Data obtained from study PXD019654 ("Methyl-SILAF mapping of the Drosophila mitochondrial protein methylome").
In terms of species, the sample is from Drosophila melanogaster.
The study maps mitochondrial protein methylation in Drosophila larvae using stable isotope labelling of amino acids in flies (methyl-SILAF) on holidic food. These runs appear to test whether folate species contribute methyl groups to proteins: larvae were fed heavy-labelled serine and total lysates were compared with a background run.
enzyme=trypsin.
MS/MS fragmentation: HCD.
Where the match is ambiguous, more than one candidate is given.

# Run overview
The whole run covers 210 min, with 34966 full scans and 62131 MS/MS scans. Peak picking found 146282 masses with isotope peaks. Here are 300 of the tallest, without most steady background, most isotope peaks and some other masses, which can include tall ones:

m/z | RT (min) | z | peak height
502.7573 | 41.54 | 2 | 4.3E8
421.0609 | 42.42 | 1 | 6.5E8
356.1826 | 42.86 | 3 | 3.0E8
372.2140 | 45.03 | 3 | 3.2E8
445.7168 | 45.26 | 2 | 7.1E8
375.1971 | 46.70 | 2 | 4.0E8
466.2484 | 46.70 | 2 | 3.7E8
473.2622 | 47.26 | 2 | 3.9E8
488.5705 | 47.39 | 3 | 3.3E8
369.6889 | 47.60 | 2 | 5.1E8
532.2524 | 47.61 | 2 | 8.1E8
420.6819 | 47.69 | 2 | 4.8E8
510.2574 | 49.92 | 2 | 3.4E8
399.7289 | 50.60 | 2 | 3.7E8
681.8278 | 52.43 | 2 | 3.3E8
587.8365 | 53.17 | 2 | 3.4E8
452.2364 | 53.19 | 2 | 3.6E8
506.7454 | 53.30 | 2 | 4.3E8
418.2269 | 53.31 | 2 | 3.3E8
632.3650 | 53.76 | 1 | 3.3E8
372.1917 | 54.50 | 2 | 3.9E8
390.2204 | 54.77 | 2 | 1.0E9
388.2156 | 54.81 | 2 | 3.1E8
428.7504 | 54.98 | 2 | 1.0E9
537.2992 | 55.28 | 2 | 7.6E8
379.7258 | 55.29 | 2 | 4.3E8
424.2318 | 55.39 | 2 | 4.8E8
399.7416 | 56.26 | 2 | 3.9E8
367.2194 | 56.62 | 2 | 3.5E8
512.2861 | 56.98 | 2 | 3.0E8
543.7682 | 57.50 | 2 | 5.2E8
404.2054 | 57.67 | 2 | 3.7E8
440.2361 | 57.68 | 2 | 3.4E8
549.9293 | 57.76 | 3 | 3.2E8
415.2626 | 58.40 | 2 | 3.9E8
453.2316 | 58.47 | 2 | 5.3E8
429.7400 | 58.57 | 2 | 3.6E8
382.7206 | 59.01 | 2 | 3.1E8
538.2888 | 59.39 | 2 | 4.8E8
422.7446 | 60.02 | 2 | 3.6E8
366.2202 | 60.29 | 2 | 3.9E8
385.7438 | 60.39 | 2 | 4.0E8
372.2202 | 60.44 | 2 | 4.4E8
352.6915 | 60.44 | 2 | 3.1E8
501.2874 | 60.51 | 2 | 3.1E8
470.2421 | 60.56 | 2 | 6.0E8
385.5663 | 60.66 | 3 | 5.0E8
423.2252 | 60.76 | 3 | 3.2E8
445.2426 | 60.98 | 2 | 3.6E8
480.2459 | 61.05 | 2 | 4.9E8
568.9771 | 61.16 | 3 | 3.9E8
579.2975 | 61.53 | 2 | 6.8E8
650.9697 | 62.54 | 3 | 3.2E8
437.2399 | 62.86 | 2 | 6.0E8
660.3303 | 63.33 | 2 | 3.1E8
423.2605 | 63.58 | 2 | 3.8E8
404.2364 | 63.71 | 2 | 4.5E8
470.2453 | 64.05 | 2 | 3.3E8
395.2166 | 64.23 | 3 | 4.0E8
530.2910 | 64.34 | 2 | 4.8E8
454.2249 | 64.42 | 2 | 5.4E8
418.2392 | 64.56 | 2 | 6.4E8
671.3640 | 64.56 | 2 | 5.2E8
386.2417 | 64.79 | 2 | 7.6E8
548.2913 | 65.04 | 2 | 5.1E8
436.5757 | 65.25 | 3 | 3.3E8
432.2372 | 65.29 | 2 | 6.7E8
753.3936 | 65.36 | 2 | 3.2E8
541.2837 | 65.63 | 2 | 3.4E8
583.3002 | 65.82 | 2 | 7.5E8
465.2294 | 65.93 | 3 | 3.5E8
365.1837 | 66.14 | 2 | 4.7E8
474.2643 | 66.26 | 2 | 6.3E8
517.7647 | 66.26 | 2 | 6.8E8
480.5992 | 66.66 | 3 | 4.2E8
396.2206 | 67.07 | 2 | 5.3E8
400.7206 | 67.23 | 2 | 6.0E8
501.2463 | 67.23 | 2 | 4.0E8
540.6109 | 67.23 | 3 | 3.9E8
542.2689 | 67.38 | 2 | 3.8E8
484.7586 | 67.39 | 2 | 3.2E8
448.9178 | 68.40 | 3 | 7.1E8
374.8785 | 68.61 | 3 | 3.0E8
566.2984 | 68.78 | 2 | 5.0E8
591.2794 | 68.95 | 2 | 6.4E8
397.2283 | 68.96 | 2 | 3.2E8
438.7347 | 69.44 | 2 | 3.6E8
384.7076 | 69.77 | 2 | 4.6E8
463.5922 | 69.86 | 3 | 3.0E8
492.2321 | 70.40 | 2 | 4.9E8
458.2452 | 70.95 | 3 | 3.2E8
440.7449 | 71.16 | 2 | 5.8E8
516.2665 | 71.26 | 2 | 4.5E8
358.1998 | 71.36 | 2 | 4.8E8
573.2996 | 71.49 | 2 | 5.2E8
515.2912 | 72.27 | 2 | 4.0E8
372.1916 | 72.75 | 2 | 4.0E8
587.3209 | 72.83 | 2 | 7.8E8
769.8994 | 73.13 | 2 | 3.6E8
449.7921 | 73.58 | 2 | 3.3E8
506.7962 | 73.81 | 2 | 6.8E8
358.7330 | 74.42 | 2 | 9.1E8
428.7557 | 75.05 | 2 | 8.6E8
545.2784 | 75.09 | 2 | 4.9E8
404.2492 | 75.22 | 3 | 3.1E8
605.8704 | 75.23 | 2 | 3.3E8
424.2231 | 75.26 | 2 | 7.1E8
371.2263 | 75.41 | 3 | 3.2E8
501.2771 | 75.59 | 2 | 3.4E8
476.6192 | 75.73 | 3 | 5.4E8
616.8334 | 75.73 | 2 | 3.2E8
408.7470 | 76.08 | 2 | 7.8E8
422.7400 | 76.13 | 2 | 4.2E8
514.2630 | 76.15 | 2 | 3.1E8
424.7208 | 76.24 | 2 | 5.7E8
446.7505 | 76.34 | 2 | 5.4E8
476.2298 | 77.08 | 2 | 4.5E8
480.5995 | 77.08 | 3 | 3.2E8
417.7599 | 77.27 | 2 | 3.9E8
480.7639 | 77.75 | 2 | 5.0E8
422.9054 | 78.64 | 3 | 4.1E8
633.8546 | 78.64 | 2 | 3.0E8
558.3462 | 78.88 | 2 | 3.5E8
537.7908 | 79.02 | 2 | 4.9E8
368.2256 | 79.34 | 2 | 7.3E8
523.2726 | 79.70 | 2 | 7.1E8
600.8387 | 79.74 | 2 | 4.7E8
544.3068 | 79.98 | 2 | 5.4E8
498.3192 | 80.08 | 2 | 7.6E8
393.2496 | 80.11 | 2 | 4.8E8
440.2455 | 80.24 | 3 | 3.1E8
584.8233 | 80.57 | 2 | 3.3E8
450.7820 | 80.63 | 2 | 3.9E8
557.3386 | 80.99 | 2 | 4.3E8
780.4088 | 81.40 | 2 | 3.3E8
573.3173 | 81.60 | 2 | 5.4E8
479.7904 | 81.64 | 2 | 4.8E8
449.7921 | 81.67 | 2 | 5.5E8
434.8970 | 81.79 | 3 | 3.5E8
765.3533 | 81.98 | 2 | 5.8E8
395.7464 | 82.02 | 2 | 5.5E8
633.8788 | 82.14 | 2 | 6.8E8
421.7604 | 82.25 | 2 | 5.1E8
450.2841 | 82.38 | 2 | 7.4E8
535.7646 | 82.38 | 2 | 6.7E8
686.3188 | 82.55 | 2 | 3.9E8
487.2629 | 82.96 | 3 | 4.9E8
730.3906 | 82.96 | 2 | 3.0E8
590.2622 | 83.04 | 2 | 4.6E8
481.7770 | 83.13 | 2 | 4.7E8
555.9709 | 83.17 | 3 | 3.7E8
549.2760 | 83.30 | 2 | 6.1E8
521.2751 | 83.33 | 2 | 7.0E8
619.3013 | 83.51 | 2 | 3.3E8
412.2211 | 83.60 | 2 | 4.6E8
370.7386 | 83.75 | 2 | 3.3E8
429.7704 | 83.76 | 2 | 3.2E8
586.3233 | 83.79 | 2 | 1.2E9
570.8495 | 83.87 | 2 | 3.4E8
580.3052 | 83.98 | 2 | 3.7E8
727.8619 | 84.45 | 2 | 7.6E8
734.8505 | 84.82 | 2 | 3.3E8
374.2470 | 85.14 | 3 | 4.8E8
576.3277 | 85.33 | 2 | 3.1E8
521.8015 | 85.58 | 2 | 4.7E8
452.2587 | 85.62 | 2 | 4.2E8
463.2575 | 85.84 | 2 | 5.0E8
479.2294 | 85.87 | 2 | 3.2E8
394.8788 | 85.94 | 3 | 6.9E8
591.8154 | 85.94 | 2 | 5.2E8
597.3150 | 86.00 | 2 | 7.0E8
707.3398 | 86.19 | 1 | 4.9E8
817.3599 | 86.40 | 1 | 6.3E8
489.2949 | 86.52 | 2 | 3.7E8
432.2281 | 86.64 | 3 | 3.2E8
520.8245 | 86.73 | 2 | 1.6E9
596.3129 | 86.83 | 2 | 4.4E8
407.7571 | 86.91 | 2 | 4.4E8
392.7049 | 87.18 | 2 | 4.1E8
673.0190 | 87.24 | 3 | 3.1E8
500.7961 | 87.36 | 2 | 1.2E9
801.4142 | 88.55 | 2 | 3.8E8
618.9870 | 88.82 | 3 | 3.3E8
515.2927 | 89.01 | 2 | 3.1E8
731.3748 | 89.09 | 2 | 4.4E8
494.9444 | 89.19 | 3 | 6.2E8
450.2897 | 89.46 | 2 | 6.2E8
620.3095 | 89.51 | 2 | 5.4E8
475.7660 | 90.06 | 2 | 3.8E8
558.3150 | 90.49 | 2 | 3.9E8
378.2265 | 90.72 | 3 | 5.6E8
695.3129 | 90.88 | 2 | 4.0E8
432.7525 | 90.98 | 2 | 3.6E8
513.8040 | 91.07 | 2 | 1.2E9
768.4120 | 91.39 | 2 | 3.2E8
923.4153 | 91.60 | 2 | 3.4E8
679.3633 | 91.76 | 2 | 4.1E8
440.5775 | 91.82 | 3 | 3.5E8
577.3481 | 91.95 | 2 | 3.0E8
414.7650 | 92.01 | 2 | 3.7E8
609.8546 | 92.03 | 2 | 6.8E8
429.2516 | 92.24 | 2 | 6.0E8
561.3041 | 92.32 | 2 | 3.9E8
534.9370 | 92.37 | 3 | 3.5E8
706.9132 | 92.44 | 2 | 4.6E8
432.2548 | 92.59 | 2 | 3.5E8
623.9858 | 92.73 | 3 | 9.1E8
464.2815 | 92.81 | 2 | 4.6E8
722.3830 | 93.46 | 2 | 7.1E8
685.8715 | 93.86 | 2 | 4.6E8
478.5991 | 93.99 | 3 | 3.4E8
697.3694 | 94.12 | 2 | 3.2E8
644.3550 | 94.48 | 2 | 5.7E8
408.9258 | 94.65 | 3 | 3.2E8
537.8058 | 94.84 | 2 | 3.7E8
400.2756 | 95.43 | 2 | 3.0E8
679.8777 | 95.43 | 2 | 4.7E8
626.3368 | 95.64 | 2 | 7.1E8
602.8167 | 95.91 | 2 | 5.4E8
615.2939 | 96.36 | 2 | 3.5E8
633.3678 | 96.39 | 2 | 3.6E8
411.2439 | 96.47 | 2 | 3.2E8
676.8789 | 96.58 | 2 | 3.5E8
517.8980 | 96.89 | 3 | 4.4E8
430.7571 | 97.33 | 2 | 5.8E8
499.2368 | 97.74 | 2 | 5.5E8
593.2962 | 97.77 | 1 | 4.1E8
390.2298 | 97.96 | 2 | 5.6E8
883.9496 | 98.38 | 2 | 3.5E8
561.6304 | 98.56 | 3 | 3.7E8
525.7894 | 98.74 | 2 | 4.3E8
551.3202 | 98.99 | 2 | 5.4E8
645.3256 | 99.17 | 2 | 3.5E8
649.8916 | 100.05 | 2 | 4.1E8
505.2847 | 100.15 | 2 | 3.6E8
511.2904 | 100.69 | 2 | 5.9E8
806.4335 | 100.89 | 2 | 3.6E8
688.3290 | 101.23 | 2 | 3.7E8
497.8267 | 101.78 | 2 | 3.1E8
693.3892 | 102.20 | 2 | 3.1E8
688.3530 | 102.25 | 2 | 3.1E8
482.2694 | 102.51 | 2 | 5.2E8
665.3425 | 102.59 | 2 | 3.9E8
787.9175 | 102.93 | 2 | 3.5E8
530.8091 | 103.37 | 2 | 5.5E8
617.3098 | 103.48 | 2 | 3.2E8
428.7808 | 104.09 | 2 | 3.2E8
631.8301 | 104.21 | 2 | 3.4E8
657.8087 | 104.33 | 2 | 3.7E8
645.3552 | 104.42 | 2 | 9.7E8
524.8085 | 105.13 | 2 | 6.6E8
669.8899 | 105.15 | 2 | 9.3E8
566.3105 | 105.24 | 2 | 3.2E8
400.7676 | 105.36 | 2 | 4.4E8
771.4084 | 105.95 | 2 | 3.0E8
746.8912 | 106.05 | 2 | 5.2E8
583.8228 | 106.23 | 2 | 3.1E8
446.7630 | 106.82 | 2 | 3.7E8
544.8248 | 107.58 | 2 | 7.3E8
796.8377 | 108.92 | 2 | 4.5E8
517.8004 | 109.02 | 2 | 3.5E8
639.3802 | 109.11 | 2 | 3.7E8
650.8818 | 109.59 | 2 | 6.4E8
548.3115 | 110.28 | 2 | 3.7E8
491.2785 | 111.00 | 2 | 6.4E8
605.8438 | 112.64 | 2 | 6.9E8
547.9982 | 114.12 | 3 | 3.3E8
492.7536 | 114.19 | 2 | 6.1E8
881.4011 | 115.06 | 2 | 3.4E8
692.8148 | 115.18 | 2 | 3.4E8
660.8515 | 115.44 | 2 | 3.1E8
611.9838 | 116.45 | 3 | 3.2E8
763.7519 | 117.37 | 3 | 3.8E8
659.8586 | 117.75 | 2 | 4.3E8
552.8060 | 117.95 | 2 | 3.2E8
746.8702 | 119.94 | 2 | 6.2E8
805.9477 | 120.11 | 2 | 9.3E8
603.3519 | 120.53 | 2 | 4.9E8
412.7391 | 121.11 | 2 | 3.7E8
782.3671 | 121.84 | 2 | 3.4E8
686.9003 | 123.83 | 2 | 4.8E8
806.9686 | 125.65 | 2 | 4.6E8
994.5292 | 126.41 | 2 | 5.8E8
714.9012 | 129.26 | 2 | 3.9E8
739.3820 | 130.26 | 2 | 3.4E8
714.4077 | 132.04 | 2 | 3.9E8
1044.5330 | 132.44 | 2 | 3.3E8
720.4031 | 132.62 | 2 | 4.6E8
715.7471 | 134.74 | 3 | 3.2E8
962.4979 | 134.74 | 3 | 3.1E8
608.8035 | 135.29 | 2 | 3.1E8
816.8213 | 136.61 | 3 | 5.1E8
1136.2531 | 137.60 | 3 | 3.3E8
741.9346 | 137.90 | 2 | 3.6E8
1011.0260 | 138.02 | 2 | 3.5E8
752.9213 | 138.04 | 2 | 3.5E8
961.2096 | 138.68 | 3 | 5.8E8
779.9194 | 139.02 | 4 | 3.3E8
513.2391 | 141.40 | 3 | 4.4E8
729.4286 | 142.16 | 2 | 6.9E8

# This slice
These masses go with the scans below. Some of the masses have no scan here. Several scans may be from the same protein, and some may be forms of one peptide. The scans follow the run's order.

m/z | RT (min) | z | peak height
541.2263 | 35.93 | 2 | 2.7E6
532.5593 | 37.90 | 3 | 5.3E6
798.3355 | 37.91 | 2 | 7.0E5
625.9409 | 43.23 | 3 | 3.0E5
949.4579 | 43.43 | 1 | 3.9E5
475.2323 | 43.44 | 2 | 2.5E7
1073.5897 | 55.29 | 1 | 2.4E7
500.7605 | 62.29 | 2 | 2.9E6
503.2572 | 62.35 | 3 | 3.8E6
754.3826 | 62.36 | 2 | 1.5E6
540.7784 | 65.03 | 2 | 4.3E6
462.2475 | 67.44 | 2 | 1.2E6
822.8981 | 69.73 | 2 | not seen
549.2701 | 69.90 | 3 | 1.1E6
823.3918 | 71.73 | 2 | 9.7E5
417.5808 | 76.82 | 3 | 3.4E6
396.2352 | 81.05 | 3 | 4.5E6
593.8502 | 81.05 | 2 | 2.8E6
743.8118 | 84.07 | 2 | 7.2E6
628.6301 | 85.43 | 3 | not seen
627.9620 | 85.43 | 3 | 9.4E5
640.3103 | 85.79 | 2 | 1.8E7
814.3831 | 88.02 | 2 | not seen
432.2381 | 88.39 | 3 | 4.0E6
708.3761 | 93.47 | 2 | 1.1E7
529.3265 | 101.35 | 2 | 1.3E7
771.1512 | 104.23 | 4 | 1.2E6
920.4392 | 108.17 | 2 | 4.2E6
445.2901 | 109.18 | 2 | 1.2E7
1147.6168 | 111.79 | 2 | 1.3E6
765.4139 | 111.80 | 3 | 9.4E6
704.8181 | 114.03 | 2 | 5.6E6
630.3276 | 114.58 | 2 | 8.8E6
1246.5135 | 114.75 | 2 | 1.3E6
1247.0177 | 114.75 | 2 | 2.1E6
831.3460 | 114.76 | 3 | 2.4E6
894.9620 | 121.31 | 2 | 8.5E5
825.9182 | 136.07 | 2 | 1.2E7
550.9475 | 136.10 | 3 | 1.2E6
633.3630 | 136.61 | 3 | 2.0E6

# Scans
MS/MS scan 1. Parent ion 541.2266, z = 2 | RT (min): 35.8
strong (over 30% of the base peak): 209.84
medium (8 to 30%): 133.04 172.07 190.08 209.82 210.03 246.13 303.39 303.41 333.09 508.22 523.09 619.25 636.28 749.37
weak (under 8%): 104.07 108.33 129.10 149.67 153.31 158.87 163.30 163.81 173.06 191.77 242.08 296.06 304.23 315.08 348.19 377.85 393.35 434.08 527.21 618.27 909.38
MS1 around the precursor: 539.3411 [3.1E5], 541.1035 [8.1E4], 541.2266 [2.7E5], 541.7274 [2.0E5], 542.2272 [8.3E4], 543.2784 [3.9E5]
Interpretation: DGC[+57.0215]IQC[+57.0215]NSK [99%]
Matched peaks: 129.10 -> y1-H2O, 133.04 -> imm(C(cam)), 173.06 -> b2, 315.08 -> b3-H2O, 333.09 -> b3, 348.19 -> y3, 508.22 -> y4, 618.27 -> y5-H2O, 619.25 -> y5-NH3, 636.28 -> y5, 749.37 -> y6

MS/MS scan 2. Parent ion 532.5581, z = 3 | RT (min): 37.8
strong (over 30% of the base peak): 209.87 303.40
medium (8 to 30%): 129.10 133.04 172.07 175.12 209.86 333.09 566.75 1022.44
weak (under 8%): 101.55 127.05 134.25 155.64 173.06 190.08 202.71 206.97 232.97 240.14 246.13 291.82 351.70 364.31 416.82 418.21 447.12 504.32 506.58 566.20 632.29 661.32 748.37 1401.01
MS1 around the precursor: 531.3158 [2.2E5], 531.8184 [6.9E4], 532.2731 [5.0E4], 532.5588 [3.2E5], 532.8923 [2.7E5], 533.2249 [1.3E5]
Relative to scan 1, the neutral mass is about 514.21 Da heavier. The peaks in common include that scan's b2 and b3. Shifted by that mass: that scan's y4 to 1022.44 (y8 here).
Interpretation: DGC[+57.0215]IQC[+57.0215]NSKDNER [99%]
Matched peaks: 133.04 -> imm(C(cam)), 173.06 -> b2, 175.12 -> y1, 333.09 -> b3, 418.21 -> y3, 566.75 -> y9-H2O²⁺, 632.29 -> y10²⁺, 661.32 -> y5, 748.37 -> y6, 1022.44 -> y8

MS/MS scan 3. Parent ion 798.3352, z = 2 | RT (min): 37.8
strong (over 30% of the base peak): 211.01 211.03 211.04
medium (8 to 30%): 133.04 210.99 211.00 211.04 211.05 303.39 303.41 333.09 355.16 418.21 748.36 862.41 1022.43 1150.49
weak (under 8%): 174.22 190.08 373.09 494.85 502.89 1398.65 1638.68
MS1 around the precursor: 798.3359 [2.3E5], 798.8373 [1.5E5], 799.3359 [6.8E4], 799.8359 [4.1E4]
Same neutral mass as scan 2, at another charge and at about the same time. Recurring here: scan 2's b3, y3, y6 and y8.
Interpretation: DGC[+57.0215]IQC[+57.0215]NSKDNER [99%]
Matched peaks: 133.04 -> imm(C(cam)), 333.09 -> b3, 418.21 -> y3, 748.36 -> y6, 862.41 -> y7, 1022.43 -> y8, 1150.49 -> y9

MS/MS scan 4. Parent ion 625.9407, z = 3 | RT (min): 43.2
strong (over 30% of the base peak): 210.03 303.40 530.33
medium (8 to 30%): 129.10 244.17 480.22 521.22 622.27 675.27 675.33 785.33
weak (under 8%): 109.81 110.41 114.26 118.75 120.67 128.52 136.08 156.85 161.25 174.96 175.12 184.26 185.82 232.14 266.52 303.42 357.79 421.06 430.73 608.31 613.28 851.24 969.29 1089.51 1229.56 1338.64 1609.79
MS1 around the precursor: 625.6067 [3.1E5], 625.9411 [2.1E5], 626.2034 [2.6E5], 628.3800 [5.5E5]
Interpretation: KQC[+57.0215]VKDGNC[+57.0215]YTC[+57.0215]EGR selected as M+1 [90%]
Matched peaks: 136.08 -> imm(Y), 175.12 -> y1, 232.14 -> y2, 521.22 -> y4, 622.27 -> y5, 785.33 -> y6

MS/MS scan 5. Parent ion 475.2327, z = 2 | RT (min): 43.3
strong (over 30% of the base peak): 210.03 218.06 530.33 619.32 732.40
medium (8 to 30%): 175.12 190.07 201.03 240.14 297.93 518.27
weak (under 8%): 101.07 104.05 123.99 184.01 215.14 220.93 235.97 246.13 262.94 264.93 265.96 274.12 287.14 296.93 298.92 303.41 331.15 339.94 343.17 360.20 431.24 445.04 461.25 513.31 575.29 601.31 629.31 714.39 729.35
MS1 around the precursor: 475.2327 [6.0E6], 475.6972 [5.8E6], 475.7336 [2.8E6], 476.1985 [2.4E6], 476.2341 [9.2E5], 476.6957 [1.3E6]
Interpretation: GC[+57.0215]LTSANAR [99%]
Matched peaks: 175.12 -> y1, 190.07 -> a2, 215.14 -> LT internal, 218.06 -> b2, 246.13 -> C[+57.0215]L-CO internal, 274.12 -> C[+57.0215]L internal, 331.15 -> b3, 343.17 -> y3-NH3, 360.20 -> y3, 431.24 -> y4, 518.27 -> y5, 601.31 -> y6-H2O, 619.32 -> y6, 714.39 -> y7-H2O, 732.40 -> y7

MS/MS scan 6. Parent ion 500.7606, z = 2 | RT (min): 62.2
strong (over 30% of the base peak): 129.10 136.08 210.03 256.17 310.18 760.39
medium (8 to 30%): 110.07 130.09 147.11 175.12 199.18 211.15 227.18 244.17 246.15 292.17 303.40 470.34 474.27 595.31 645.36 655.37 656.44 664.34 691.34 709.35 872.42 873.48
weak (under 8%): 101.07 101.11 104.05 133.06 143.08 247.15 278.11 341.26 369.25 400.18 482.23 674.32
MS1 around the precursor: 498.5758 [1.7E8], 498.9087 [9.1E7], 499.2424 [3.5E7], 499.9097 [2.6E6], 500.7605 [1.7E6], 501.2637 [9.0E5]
Interpretation: KYNLGDYK [99%]
Matched peaks: 101.11 -> a1, 129.10 -> y1-H2O, 130.09 -> y1-NH3, 136.08 -> imm(Y), 147.11 -> y1, 292.17 -> b2, 310.18 -> y2, 400.18 -> NLGD internal, 482.23 -> y4, 595.31 -> y5, 674.32 -> b6-NH3, 691.34 -> b6, 709.35 -> y6, 872.42 -> y7

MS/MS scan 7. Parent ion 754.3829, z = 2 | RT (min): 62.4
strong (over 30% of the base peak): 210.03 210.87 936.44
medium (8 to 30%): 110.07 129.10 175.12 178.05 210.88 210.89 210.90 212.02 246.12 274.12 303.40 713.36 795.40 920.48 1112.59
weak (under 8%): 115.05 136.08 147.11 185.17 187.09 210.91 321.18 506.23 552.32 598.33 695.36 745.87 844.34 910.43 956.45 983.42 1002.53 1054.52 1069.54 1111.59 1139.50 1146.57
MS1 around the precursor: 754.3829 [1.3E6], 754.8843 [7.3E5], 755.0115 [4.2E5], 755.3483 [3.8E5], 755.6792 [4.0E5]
Interpretation: IVRNDDNELTYR [99%]
Matched peaks: 136.08 -> imm(Y), 175.12 -> y1, 185.17 -> a2, 552.32 -> y4, 598.33 -> b5, 713.36 -> b6, 745.87 -> prec-NH3²⁺, 795.40 -> y6, 910.43 -> y7, 956.45 -> b8, 1069.54 -> b9, 1139.50 -> y9

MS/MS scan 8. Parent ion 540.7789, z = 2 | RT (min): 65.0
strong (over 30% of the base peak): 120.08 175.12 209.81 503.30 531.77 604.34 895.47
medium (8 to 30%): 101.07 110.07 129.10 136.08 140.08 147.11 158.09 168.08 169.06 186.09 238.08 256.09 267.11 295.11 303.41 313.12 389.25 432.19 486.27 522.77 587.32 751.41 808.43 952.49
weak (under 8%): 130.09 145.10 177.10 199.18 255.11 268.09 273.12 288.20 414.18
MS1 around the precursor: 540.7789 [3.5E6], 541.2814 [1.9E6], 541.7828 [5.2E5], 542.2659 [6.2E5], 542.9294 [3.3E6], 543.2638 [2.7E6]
Interpretation: QGSGFTNTIR [99%]
Matched peaks: 101.07 -> a1, 120.08 -> imm(F), 158.09 -> a2, 168.08 -> b2-H2O, 169.06 -> b2-NH3, 175.12 -> y1, 186.09 -> b2, 255.11 -> b3-H2O, 256.09 -> b3-NH3, 273.12 -> b3, 288.20 -> y2, 313.12 -> b4-NH3, 389.25 -> y3, 486.27 -> y4-NH3, 503.30 -> y4, 531.77 -> prec-H2O²⁺, 587.32 -> y5-NH3, 604.34 -> y5, 751.41 -> y6, 808.43 -> y7, 895.47 -> y8, 952.49 -> y9

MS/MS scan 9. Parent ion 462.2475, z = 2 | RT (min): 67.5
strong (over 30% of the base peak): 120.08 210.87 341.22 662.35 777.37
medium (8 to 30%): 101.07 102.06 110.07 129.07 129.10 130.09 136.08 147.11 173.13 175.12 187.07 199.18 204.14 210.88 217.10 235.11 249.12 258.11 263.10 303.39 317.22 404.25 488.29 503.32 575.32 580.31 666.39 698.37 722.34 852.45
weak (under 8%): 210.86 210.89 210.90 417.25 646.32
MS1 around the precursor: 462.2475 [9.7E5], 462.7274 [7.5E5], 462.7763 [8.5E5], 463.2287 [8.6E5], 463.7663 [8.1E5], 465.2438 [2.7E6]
Interpretation: AGEYVSLGK [99%]
Matched peaks: 101.07 -> a2, 102.06 -> imm(E), 129.07 -> b2, 129.10 -> y1-H2O, 130.09 -> y1-NH3, 136.08 -> imm(Y), 147.11 -> y1, 204.14 -> y2, 258.11 -> b3, 317.22 -> y3, 404.25 -> y4, 503.32 -> y5, 666.39 -> y6, 777.37 -> b8, 852.45 -> y8

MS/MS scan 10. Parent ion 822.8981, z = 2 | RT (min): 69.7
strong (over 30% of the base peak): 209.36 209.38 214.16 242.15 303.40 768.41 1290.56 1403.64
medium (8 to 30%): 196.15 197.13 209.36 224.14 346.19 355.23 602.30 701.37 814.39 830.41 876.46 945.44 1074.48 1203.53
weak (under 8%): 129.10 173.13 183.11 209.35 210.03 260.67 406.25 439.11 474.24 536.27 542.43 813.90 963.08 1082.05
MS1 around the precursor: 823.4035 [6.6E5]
Interpretation: QILSEEDEVQQNGR [99%]
Matched peaks: 214.16 -> a2, 224.14 -> b2-H2O, 242.15 -> b2, 346.19 -> y3, 355.23 -> b3, 474.24 -> y4, 602.30 -> y5, 701.37 -> y6, 813.90 -> prec-H2O²⁺, 814.39 -> prec-NH3²⁺, 830.41 -> y7, 945.44 -> y8, 1074.48 -> y9, 1203.53 -> y10, 1290.56 -> y11, 1403.64 -> y12

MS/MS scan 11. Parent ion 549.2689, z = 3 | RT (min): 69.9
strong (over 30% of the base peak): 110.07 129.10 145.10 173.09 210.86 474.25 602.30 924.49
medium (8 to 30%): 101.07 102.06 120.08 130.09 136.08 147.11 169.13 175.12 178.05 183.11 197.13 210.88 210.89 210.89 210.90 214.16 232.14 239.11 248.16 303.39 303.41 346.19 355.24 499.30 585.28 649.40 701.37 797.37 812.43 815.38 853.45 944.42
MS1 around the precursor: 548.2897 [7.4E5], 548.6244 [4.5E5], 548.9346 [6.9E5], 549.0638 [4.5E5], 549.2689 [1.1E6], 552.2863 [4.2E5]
Interpretation: QILSEEDEVQQNGR selected as M+1 [99%]
Matched peaks: 101.07 -> a1, 102.06 -> imm(E), 175.12 -> y1, 214.16 -> a2, 232.14 -> y2, 346.19 -> y3, 355.24 -> b3, 474.25 -> y4, 585.28 -> y5-NH3, 602.30 -> y5, 701.37 -> y6, 797.37 -> b7-H2O, 815.38 -> b7, 944.42 -> b8

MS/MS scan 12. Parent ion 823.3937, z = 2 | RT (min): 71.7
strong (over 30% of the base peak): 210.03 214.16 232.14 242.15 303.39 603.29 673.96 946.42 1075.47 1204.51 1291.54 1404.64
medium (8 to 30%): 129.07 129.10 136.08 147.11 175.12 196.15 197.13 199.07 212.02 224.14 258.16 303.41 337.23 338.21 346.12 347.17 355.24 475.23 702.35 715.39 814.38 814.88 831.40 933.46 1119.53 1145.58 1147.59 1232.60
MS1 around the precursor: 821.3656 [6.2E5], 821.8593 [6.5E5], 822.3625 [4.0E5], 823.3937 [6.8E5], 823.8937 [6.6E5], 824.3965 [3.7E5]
Compared with scan 10, the neutral mass is about 0.99 Da heavier. Recurring here: scan 10's b2 and b3. Shifted by that mass: that scan's y3 to 347.17, y4 to 475.23, y5 to 603.29, y6 to 702.35, y7 to 831.40.
Interpretation: QILSEEDEVQQN[+0.9840]GR [99%]
Matched peaks: 175.12 -> y1, 214.16 -> a2, 224.14 -> b2-H2O, 232.14 -> y2, 242.15 -> b2, 337.23 -> b3-H2O, 338.21 -> b3-NH3, 346.12 -> SEE internal, 347.17 -> y3, 355.24 -> b3, 475.23 -> y4, 603.29 -> y5, 702.35 -> y6, 814.38 -> prec-H2O²⁺, 814.88 -> prec-NH3²⁺, 831.40 -> y7, 946.42 -> y8, 1075.47 -> y9, 1204.51 -> y10, 1291.54 -> y11, 1404.64 -> y12

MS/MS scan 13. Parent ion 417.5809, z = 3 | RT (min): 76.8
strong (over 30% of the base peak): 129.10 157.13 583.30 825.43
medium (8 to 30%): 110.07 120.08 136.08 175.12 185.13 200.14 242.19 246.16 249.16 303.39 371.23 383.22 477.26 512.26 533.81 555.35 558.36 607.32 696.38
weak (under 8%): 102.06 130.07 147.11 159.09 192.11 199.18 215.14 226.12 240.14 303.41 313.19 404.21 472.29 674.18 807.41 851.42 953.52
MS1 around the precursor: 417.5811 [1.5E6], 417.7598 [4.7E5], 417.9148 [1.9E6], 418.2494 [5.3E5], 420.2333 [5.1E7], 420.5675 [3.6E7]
Interpretation: AILKEIAEHAR [99%]
Matched peaks: 102.06 -> imm(E), 110.07 -> imm(H), 157.13 -> a2, 175.12 -> y1, 185.13 -> b2, 192.11 -> y3²⁺, 242.19 -> LK internal, 246.16 -> y2, 371.23 -> LKE internal, 383.22 -> y3, 404.21 -> y7-H2O²⁺, 477.26 -> y8²⁺, 512.26 -> y4, 533.81 -> y9²⁺, 555.35 -> b5, 583.30 -> y5, 696.38 -> y6, 807.41 -> y7-H2O, 825.43 -> y7, 953.52 -> y8

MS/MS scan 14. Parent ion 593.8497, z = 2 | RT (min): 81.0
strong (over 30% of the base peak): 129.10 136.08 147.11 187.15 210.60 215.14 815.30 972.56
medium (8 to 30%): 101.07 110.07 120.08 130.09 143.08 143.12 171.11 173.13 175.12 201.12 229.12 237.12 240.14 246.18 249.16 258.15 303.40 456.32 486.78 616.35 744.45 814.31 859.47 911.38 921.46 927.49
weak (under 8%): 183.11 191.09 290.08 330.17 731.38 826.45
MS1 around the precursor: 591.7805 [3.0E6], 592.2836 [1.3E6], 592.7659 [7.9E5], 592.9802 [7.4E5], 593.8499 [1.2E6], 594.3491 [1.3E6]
Interpretation: TLLDKC[+57.0215]PLVK [99%]
Matched peaks: 129.10 -> y1-H2O, 130.09 -> y1-NH3, 147.11 -> y1, 187.15 -> a2, 201.12 -> LD-CO internal, 215.14 -> b2, 229.12 -> LD internal, 246.18 -> y2, 456.32 -> y4, 486.78 -> y8²⁺, 616.35 -> y5, 731.38 -> b6, 744.45 -> y6, 859.47 -> y7, 972.56 -> y8

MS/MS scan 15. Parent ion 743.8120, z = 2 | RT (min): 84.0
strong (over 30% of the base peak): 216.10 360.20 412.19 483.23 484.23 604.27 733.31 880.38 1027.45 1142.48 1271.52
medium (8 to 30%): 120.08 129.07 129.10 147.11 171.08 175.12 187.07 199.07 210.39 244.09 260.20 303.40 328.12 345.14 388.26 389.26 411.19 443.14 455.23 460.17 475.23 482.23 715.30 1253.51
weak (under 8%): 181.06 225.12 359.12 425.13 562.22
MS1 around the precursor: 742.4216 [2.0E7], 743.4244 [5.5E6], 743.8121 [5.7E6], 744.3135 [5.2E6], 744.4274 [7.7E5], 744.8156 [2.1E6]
Interpretation: TNEDFFEEDGQR [99%]
Matched peaks: 120.08 -> imm(F), 175.12 -> y1, 199.07 -> b2-NH3, 216.10 -> b2, 244.09 -> NE internal, 328.12 -> b3-NH3, 345.14 -> b3, 359.12 -> NED internal, 360.20 -> y3, 443.14 -> b4-NH3, 460.17 -> b4, 475.23 -> y4, 604.27 -> y5, 715.30 -> y6-H2O, 733.31 -> y6, 880.38 -> y7, 1027.45 -> y8, 1142.48 -> y9, 1253.51 -> y10-H2O, 1271.52 -> y10

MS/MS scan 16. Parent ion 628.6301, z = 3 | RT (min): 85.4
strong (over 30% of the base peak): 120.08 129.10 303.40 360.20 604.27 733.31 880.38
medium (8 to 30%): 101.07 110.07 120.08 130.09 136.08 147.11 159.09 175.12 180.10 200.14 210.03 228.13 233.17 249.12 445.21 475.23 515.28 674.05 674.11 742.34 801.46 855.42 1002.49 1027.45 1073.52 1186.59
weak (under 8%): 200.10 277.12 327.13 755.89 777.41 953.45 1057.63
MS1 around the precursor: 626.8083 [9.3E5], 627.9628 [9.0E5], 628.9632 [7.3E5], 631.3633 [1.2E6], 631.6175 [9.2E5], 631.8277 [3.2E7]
Interpretation: LPGKTNEDFFEEDGQR selected as M+2 [90%]
Matched peaks: 101.07 -> imm(Q), 120.08 -> imm(F), 175.12 -> y1, 249.12 -> FE-CO internal, 277.12 -> FE internal, 360.20 -> y3, 475.23 -> y4, 604.27 -> y5, 733.31 -> y6, 855.42 -> b8, 880.38 -> y7, 1002.49 -> b9, 1027.45 -> y8

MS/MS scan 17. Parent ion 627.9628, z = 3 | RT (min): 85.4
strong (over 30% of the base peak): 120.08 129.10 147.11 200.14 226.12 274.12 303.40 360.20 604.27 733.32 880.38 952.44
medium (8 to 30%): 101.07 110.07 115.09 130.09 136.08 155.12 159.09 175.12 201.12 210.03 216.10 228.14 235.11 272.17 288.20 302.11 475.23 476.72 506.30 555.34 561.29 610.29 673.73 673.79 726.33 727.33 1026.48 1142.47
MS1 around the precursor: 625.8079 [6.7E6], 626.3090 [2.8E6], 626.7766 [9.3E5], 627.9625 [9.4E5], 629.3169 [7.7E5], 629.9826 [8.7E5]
Compared with scan 15, the neutral mass is about 395.26 Da heavier. Shared peaks include scan 15's y1, y3, y4, y5, y6, y7 and y9.
Interpretation: LPGKTNEDFFEEDGQR [90%]
Matched peaks: 101.07 -> imm(Q), 120.08 -> imm(F), 175.12 -> y1, 360.20 -> y3, 475.23 -> y4, 604.27 -> y5, 733.32 -> y6, 880.38 -> y7, 1142.47 -> y9

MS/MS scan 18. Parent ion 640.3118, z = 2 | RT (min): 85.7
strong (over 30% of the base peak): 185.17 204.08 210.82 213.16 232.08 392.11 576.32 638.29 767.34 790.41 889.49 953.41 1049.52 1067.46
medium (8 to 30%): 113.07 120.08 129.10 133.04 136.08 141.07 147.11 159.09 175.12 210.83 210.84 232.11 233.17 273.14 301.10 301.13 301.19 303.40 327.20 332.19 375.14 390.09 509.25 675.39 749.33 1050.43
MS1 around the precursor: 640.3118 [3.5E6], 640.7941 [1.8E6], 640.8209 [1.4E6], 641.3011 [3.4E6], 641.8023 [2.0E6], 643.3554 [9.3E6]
Interpretation: LVNWEEGNYR [99%]
Matched peaks: 136.08 -> imm(Y), 159.09 -> imm(W), 175.12 -> y1, 185.17 -> a2, 213.16 -> b2, 273.14 -> NW-CO internal, 301.13 -> NW internal, 327.20 -> b3, 509.25 -> y4, 638.29 -> y5, 749.33 -> y6-H2O, 767.34 -> y6, 953.41 -> y7, 1050.43 -> y8-NH3, 1067.46 -> y8

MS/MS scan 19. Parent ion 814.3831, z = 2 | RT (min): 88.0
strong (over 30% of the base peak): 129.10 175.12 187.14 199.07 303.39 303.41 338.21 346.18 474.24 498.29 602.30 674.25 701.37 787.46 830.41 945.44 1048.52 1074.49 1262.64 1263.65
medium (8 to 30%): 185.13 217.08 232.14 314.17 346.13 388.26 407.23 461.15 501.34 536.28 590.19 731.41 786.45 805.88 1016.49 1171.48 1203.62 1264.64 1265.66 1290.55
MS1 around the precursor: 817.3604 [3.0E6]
Against scan 10, the neutral mass is about 17.03 Da lighter. The peaks in common include that scan's y3, y4, y5, y6, y7, y8, y9 and y11. Moved by the same mass: scan 10's b3 to 338.21.
Interpretation: [-17.0265]-QILSEEDEVQQNGR [99%]
Matched peaks: 175.12 -> y1, 232.14 -> y2, 338.21 -> b3, 346.13 -> SEE internal, 346.18 -> y3, 407.23 -> b4-H2O, 461.15 -> SEED internal, 474.24 -> y4, 536.28 -> b5-H2O, 602.30 -> y5, 701.37 -> y6, 830.41 -> y7, 945.44 -> y8, 1074.49 -> y9, 1290.55 -> y11

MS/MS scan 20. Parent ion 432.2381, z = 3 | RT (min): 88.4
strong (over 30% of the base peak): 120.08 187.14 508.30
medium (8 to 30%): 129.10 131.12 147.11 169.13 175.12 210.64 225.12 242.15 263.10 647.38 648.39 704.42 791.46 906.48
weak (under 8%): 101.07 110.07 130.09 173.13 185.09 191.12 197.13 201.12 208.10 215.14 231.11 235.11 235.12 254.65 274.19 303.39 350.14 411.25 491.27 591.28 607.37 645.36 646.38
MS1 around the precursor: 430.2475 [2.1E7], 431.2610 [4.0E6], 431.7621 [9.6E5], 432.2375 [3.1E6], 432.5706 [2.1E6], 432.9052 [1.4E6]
Interpretation: LQFDSPVPHVR [99%]
Matched peaks: 101.07 -> imm(Q), 110.07 -> imm(H), 120.08 -> imm(F), 169.13 -> PV-CO internal, 175.12 -> y1, 185.09 -> SP internal, 197.13 -> PV internal, 225.12 -> b2-NH3, 235.11 -> FD-CO internal, 235.12 -> PH internal, 242.15 -> b2, 254.65 -> y4²⁺, 263.10 -> FD internal, 274.19 -> y2, 350.14 -> FDS internal, 411.25 -> y3, 491.27 -> y4-NH3, 508.30 -> y4, 591.28 -> b5, 607.37 -> y5, 704.42 -> y6, 791.46 -> y7, 906.48 -> y8

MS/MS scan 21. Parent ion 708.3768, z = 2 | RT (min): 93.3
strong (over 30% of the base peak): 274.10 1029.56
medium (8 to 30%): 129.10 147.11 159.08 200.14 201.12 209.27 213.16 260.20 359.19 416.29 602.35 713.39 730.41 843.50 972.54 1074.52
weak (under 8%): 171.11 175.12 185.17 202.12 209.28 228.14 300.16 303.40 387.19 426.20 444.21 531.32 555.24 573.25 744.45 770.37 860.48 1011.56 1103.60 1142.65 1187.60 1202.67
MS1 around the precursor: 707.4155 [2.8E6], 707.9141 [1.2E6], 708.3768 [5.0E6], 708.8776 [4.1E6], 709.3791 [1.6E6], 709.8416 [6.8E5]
Interpretation: TGDIGEIQADGVLK [99%]
Matched peaks: 129.10 -> y1-H2O, 147.11 -> y1, 159.08 -> b2, 171.11 -> IG internal, 185.17 -> VL-CO internal, 213.16 -> VL internal, 260.20 -> y2, 274.10 -> b3, 300.16 -> IGE internal, 359.19 -> a4, 387.19 -> b4, 416.29 -> y4, 426.20 -> b5-H2O, 444.21 -> b5, 531.32 -> y5, 555.24 -> b6-H2O, 573.25 -> b6, 602.35 -> y6, 713.39 -> y7-NH3, 730.41 -> y7, 843.50 -> y8, 972.54 -> y9, 1011.56 -> y10-H2O, 1029.56 -> y10, 1142.65 -> y11

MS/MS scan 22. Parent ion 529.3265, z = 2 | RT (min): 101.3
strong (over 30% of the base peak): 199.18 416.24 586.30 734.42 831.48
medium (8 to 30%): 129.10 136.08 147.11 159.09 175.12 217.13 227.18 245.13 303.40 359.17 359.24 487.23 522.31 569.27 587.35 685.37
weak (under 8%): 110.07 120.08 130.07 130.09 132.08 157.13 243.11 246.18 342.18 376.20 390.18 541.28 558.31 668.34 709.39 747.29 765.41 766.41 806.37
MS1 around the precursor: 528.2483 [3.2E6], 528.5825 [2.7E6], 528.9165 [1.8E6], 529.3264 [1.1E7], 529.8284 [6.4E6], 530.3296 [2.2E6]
Interpretation: ILPFNQVVK [99%]
Matched peaks: 120.08 -> imm(F), 129.10 -> y1-H2O, 130.09 -> y1-NH3, 147.11 -> y1, 199.18 -> a2, 217.13 -> PF-CO internal, 227.18 -> b2, 243.11 -> NQ internal, 245.13 -> PF internal, 246.18 -> y2, 342.18 -> NQV internal, 359.17 -> PFN internal, 390.18 -> FNQ internal, 416.24 -> y7²⁺, 487.23 -> PFNQ internal, 586.30 -> PFNQV internal, 587.35 -> y5, 685.37 -> PFNQVV internal, 734.42 -> y6, 831.48 -> y7
Likely co-fragmented peptide: GSNHYGMAGWYAIR (3+), giving 175.12 -> y1, 359.24 -> y3, 522.31 -> y4, 747.29 -> b7, 765.41 -> y6

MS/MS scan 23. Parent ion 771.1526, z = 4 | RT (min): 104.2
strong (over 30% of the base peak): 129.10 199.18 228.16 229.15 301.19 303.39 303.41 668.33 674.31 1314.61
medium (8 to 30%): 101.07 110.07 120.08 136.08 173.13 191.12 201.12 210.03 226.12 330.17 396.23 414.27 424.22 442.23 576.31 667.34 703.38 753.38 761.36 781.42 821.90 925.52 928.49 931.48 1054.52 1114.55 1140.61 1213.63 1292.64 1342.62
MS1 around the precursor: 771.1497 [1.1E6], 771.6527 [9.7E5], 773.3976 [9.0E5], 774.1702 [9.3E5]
Interpretation: VTNKPYPQGEVLIGGEC[+57.0215]VSQGYYKLPGK [90%]
Matched peaks: 101.07 -> imm(Q), 129.10 -> y1-H2O, 136.08 -> imm(Y), 173.13 -> a2, 201.12 -> b2, 301.19 -> y3, 414.27 -> y4, 703.38 -> b6, 821.90 -> y15²⁺, 925.52 -> y8, 928.49 -> b8, 1114.55 -> b10, 1140.61 -> y10, 1213.63 -> b11

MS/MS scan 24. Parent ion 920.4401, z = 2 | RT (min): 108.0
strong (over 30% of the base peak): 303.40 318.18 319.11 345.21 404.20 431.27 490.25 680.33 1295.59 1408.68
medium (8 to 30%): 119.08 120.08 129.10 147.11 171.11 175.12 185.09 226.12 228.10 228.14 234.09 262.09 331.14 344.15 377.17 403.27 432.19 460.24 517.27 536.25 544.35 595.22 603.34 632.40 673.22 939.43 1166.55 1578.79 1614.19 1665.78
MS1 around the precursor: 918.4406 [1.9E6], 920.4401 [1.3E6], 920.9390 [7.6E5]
Interpretation: TC[+57.0215]GIIENIC[+57.0215]VYGDPTK [99%]
Matched peaks: 129.10 -> y1-H2O, 147.11 -> y1, 234.09 -> a2, 262.09 -> b2, 319.11 -> b3, 331.14 -> C[+57.0215]GI internal, 345.21 -> y3, 404.20 -> a4, 432.19 -> b4, 460.24 -> y4, 517.27 -> y5, 680.33 -> y6, 939.43 -> y8, 1166.55 -> y10, 1295.59 -> y11, 1408.68 -> y12, 1578.79 -> y14

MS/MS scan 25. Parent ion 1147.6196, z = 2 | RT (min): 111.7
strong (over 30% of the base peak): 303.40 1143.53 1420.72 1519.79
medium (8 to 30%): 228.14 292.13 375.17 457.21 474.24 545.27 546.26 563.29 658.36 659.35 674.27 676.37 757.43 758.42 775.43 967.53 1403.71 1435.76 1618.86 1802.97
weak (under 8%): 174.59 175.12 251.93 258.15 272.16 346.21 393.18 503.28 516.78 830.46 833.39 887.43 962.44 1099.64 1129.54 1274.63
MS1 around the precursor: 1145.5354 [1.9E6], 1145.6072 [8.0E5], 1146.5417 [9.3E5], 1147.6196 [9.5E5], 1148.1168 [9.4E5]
Interpretation: QYTVALVVPNQNHLEELAQK [99%]
Matched peaks: 258.15 -> y2-NH3, 272.16 -> TVA internal, 292.13 -> b2, 346.21 -> y3, 375.17 -> b3-H2O, 393.18 -> b3, 474.24 -> b4-H2O, 545.27 -> b5-H2O, 546.26 -> b5-NH3, 563.29 -> b5, 658.36 -> b6-H2O, 659.35 -> b6-NH3, 676.37 -> b6, 757.43 -> b7-H2O, 775.43 -> b7, 830.46 -> y7, 967.53 -> y8, 1403.71 -> y12-NH3, 1420.72 -> y12, 1519.79 -> y13, 1618.86 -> y14, 1802.97 -> y16

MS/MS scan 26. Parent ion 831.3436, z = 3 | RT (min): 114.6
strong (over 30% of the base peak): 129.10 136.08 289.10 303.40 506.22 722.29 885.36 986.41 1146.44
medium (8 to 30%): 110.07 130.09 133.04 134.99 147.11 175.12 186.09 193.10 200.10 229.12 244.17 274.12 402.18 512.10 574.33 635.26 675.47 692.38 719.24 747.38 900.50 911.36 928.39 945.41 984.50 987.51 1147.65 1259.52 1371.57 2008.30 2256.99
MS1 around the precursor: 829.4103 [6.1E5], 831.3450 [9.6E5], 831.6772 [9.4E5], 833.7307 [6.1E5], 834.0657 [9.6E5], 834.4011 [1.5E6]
Interpretation: NSC[+57.0215]NNELLC[+57.0215]QLC[+57.0215]TYSEGC[+57.0215]NR [99%]
Matched peaks: 133.04 -> imm(C(cam)), 136.08 -> imm(Y), 175.12 -> y1, 274.12 -> LC[+57.0215] internal, 289.10 -> C[+57.0215]Q internal, 402.18 -> LC[+57.0215]Q internal, 506.22 -> y4, 635.26 -> y5, 719.24 -> b6, 722.29 -> y6, 885.36 -> y7, 928.39 -> b8-NH3, 945.41 -> b8, 986.41 -> y8, 1146.44 -> y9, 1259.52 -> y10

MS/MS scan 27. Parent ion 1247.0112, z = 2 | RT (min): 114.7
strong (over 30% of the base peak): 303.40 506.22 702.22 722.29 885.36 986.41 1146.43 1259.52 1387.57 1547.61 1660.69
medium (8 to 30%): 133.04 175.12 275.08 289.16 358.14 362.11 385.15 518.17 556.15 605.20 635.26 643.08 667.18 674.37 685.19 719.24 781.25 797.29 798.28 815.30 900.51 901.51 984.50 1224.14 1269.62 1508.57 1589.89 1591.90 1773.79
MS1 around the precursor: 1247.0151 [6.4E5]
Interpretation: NSC[+57.0215]NNELLC[+57.0215]QLC[+57.0215]TYSEGC[+57.0215]NR selected as M+1 [98%]
Matched peaks: 133.04 -> imm(C(cam)), 175.12 -> y1, 275.08 -> C[+57.0215]N internal, 289.16 -> y2, 358.14 -> NNE internal, 362.11 -> b3, 506.22 -> y4, 518.17 -> C[+57.0215]NNE internal, 635.26 -> y5, 702.22 -> b6-NH3, 719.24 -> b6, 722.29 -> y6, 815.30 -> b7-NH3, 885.36 -> y7, 986.41 -> y8, 1146.43 -> y9, 1259.52 -> y10, 1387.57 -> y11, 1547.61 -> y12, 1660.69 -> y13, 1773.79 -> y14

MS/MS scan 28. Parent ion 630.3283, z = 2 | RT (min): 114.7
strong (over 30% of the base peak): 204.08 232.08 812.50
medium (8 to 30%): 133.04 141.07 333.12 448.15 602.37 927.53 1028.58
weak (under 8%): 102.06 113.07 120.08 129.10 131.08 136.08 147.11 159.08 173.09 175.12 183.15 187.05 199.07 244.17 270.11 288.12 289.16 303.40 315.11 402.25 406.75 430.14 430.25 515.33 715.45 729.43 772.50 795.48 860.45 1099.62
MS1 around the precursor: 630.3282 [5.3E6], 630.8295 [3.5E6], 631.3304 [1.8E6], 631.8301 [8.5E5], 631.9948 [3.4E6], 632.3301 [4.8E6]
Interpretation: C[+57.0215]ATDPLSLLNR [99%]
Matched peaks: 133.04 -> a1, 173.09 -> AT internal, 175.12 -> y1, 204.08 -> a2, 232.08 -> b2, 270.11 -> ATD-H2O internal, 288.12 -> ATD internal, 289.16 -> y2, 315.11 -> b3-H2O, 333.12 -> b3, 402.25 -> y3, 406.75 -> y7²⁺, 430.14 -> b4-H2O, 448.15 -> b4, 515.33 -> y4, 602.37 -> y5, 715.45 -> y6, 795.48 -> y7-NH3, 812.50 -> y7, 927.53 -> y8, 1028.58 -> y9, 1099.62 -> y10

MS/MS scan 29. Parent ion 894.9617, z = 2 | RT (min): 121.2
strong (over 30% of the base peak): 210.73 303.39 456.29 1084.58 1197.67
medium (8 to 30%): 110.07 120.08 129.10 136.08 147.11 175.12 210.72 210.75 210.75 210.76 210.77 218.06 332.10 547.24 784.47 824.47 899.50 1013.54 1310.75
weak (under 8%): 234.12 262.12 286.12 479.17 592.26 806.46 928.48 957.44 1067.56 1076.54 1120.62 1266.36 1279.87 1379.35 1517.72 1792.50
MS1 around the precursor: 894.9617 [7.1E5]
Interpretation: GC[+57.0215]NFLLANDTNIPLAR [99%]
Matched peaks: 120.08 -> imm(F), 175.12 -> y1, 218.06 -> b2, 234.12 -> NF-CO internal, 262.12 -> NF internal, 332.10 -> b3, 456.29 -> y4, 479.17 -> b4, 592.26 -> b5, 784.47 -> y7, 899.50 -> y8, 1013.54 -> y9, 1067.56 -> y10-NH3, 1084.58 -> y10, 1197.67 -> y11, 1310.75 -> y12

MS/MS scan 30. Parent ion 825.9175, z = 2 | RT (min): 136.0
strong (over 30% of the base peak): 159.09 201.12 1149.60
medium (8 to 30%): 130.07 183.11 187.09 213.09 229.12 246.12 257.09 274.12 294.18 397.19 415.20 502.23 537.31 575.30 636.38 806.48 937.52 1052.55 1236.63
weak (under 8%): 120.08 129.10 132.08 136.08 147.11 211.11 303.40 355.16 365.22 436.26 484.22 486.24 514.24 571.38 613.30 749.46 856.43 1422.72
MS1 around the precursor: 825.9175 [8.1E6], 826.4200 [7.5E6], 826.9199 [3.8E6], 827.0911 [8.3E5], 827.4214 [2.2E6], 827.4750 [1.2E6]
Interpretation: EVWSPDMGLVTAAFK [99%]
Matched peaks: 120.08 -> imm(F), 129.10 -> y1-H2O, 147.11 -> y1, 159.09 -> imm(W), 201.12 -> a2, 211.11 -> b2-H2O, 213.09 -> PD internal, 229.12 -> b2, 246.12 -> WS-CO internal, 274.12 -> WS internal, 294.18 -> y2, 365.22 -> y3, 397.19 -> b3-H2O, 415.20 -> b3, 436.26 -> y4, 484.22 -> b4-H2O, 502.23 -> b4, 514.24 -> PDMGL internal, 537.31 -> y5, 575.30 -> y11²⁺, 613.30 -> PDMGLV internal, 636.38 -> y6, 749.46 -> y7, 806.48 -> y8, 937.52 -> y9, 1052.55 -> y10, 1149.60 -> y11, 1236.63 -> y12, 1422.72 -> y13

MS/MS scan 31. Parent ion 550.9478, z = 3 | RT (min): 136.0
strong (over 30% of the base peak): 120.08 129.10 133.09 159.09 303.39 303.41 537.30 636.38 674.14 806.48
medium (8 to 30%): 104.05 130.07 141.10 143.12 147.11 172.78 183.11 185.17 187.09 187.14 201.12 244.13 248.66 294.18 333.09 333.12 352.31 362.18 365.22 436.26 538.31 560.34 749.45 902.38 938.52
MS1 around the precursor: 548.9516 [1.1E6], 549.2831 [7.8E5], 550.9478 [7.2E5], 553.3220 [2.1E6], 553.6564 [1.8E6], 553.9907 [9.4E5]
The same neutral mass as scan 30, in a different charge state and at about the same time. The peaks in common include scan 30's y1, y2, y3, y4, y5, y6, y7 and y8.
Interpretation: EVWSPDMGLVTAAFK [99%]
Matched peaks: 104.05 -> imm(M), 120.08 -> imm(F), 129.10 -> y1-H2O, 147.11 -> y1, 159.09 -> imm(W), 183.11 -> y3²⁺, 201.12 -> a2, 244.13 -> TAA internal, 294.18 -> y2, 365.22 -> y3, 436.26 -> y4, 537.30 -> y5, 636.38 -> y6, 749.45 -> y7, 806.48 -> y8, 902.38 -> b8

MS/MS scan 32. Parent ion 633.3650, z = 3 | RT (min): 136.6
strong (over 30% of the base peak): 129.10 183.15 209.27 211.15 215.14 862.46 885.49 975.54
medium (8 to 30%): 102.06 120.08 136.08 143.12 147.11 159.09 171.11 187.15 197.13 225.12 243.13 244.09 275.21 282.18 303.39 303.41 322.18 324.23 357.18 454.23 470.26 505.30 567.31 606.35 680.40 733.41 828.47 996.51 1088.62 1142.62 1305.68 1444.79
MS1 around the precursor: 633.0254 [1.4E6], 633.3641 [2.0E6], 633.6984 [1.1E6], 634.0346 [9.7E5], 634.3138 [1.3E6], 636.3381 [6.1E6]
Interpretation: GLVPLIYKEPGLGDWLK [90%]
Matched peaks: 102.06 -> imm(E), 129.10 -> y1-H2O, 136.08 -> imm(Y), 143.12 -> a2, 147.11 -> y1, 159.09 -> imm(W), 171.11 -> b2, 885.49 -> y8, 996.51 -> y9-H2O, 1142.62 -> y10, 1305.68 -> y11
Likely co-fragmented peptide: ELPLAGDLILEVETEKK (3+), giving 243.13 -> b2, 275.21 -> y2, 505.30 -> y4, 733.41 -> y6, 862.46 -> y7, 975.54 -> y8, 1088.62 -> y9, 1444.79 -> y13

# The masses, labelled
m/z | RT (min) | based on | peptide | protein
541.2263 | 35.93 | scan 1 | DGC[+57.0215]IQC[+57.0215]NSK | LP18071p (F0JAP7)
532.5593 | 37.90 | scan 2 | DGC[+57.0215]IQC[+57.0215]NSKDNER | LP18071p (F0JAP7)
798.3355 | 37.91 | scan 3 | DGC[+57.0215]IQC[+57.0215]NSKDNER | LP18071p (F0JAP7)
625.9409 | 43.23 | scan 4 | KQC[+57.0215]VKDGNC[+57.0215]YTC[+57.0215]EGR selected as M+1 | LP18071p (F0JAP7)
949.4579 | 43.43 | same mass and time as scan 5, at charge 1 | GC[+57.0215]LTSANAR | LP18071p (F0JAP7)
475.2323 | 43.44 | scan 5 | GC[+57.0215]LTSANAR | LP18071p (F0JAP7)
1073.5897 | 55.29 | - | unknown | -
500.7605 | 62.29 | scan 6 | KYNLGDYK | Acsl
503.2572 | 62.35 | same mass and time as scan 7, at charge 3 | IVRNDDNELTYR | Acsl
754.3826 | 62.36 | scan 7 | IVRNDDNELTYR | Acsl
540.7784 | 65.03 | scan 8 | QGSGFTNTIR | Pyk
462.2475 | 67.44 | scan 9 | AGEYVSLGK | Acsl
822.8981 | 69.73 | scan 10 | QILSEEDEVQQNGR | Acsl
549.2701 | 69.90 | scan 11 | QILSEEDEVQQNGR selected as M+1 | Acsl
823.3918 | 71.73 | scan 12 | QILSEEDEVQQN[+0.9840]GR | Acsl
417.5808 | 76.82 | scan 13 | AILKEIAEHAR | Acsl
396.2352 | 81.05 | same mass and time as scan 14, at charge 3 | TLLDKC[+57.0215]PLVK | Acsl
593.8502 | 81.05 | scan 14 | TLLDKC[+57.0215]PLVK | Acsl
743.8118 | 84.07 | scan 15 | TNEDFFEEDGQR | Acsl
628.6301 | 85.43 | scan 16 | LPGKTNEDFFEEDGQR selected as M+2 | Acsl
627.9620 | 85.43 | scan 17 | LPGKTNEDFFEEDGQR | Acsl
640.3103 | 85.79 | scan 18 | LVNWEEGNYR | Acsl
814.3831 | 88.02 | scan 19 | [-17.0265]-QILSEEDEVQQNGR | Acsl
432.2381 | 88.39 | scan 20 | LQFDSPVPHVR | Pyk
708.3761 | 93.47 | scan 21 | TGDIGEIQADGVLK | Acsl
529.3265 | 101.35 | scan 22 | ILPFNQVVK | Acsl
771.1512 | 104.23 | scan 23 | VTNKPYPQGEVLIGGEC[+57.0215]VSQGYYKLPGK | Acsl
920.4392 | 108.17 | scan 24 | TC[+57.0215]GIIENIC[+57.0215]VYGDPTK | Acsl
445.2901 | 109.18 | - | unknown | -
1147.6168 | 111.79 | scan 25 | QYTVALVVPNQNHLEELAQK | Acsl
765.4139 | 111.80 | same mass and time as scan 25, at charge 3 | QYTVALVVPNQNHLEELAQK | Acsl
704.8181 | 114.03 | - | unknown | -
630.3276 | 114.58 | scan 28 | C[+57.0215]ATDPLSLLNR | LP18071p (F0JAP7)
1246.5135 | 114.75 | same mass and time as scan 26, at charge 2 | NSC[+57.0215]NNELLC[+57.0215]QLC[+57.0215]TYSEGC[+57.0215]NR | LP18071p (F0JAP7)
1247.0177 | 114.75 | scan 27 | NSC[+57.0215]NNELLC[+57.0215]QLC[+57.0215]TYSEGC[+57.0215]NR selected as M+1 | LP18071p (F0JAP7)
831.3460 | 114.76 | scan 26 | NSC[+57.0215]NNELLC[+57.0215]QLC[+57.0215]TYSEGC[+57.0215]NR | LP18071p (F0JAP7)
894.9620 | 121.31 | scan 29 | GC[+57.0215]NFLLANDTNIPLAR | LP18071p (F0JAP7)
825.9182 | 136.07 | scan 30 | EVWSPDMGLVTAAFK | Acsl
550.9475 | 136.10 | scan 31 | EVWSPDMGLVTAAFK | Acsl
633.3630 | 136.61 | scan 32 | GLVPLIYKEPGLGDWLK | Pyk

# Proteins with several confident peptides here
- Scans 1, 2, 3, 4, 5, 26, 27, 28 and 29: 7 peptides of LP18071p (CG15347-RB, F0JAP7). These scans cover residues 35-58, 90-109 and 167-206 of its 229 residues.
- Scans 6, 7, 9, 10, 11, 12, 13, 14, 15, 16, 17, 18, 19, 21, 22, 23, 24, 25, 30 and 31: 15 peptides of long-chain-fatty-acid--CoA ligase (Acsl, A0A0B4KFE4). These scans cover residues 69-80, 121-134, 138-145, 234-243, 266-274, 517-566, 570-583, 596-604, 611-646, 666-676 and 694-708 of its 728 residues.
- Scans 8, 20 and 32: 3 peptides of Pyruvate kinase (Pyk, O62619). These scans cover residues 36-46, 470-486 and 519-528 of its 533 residues.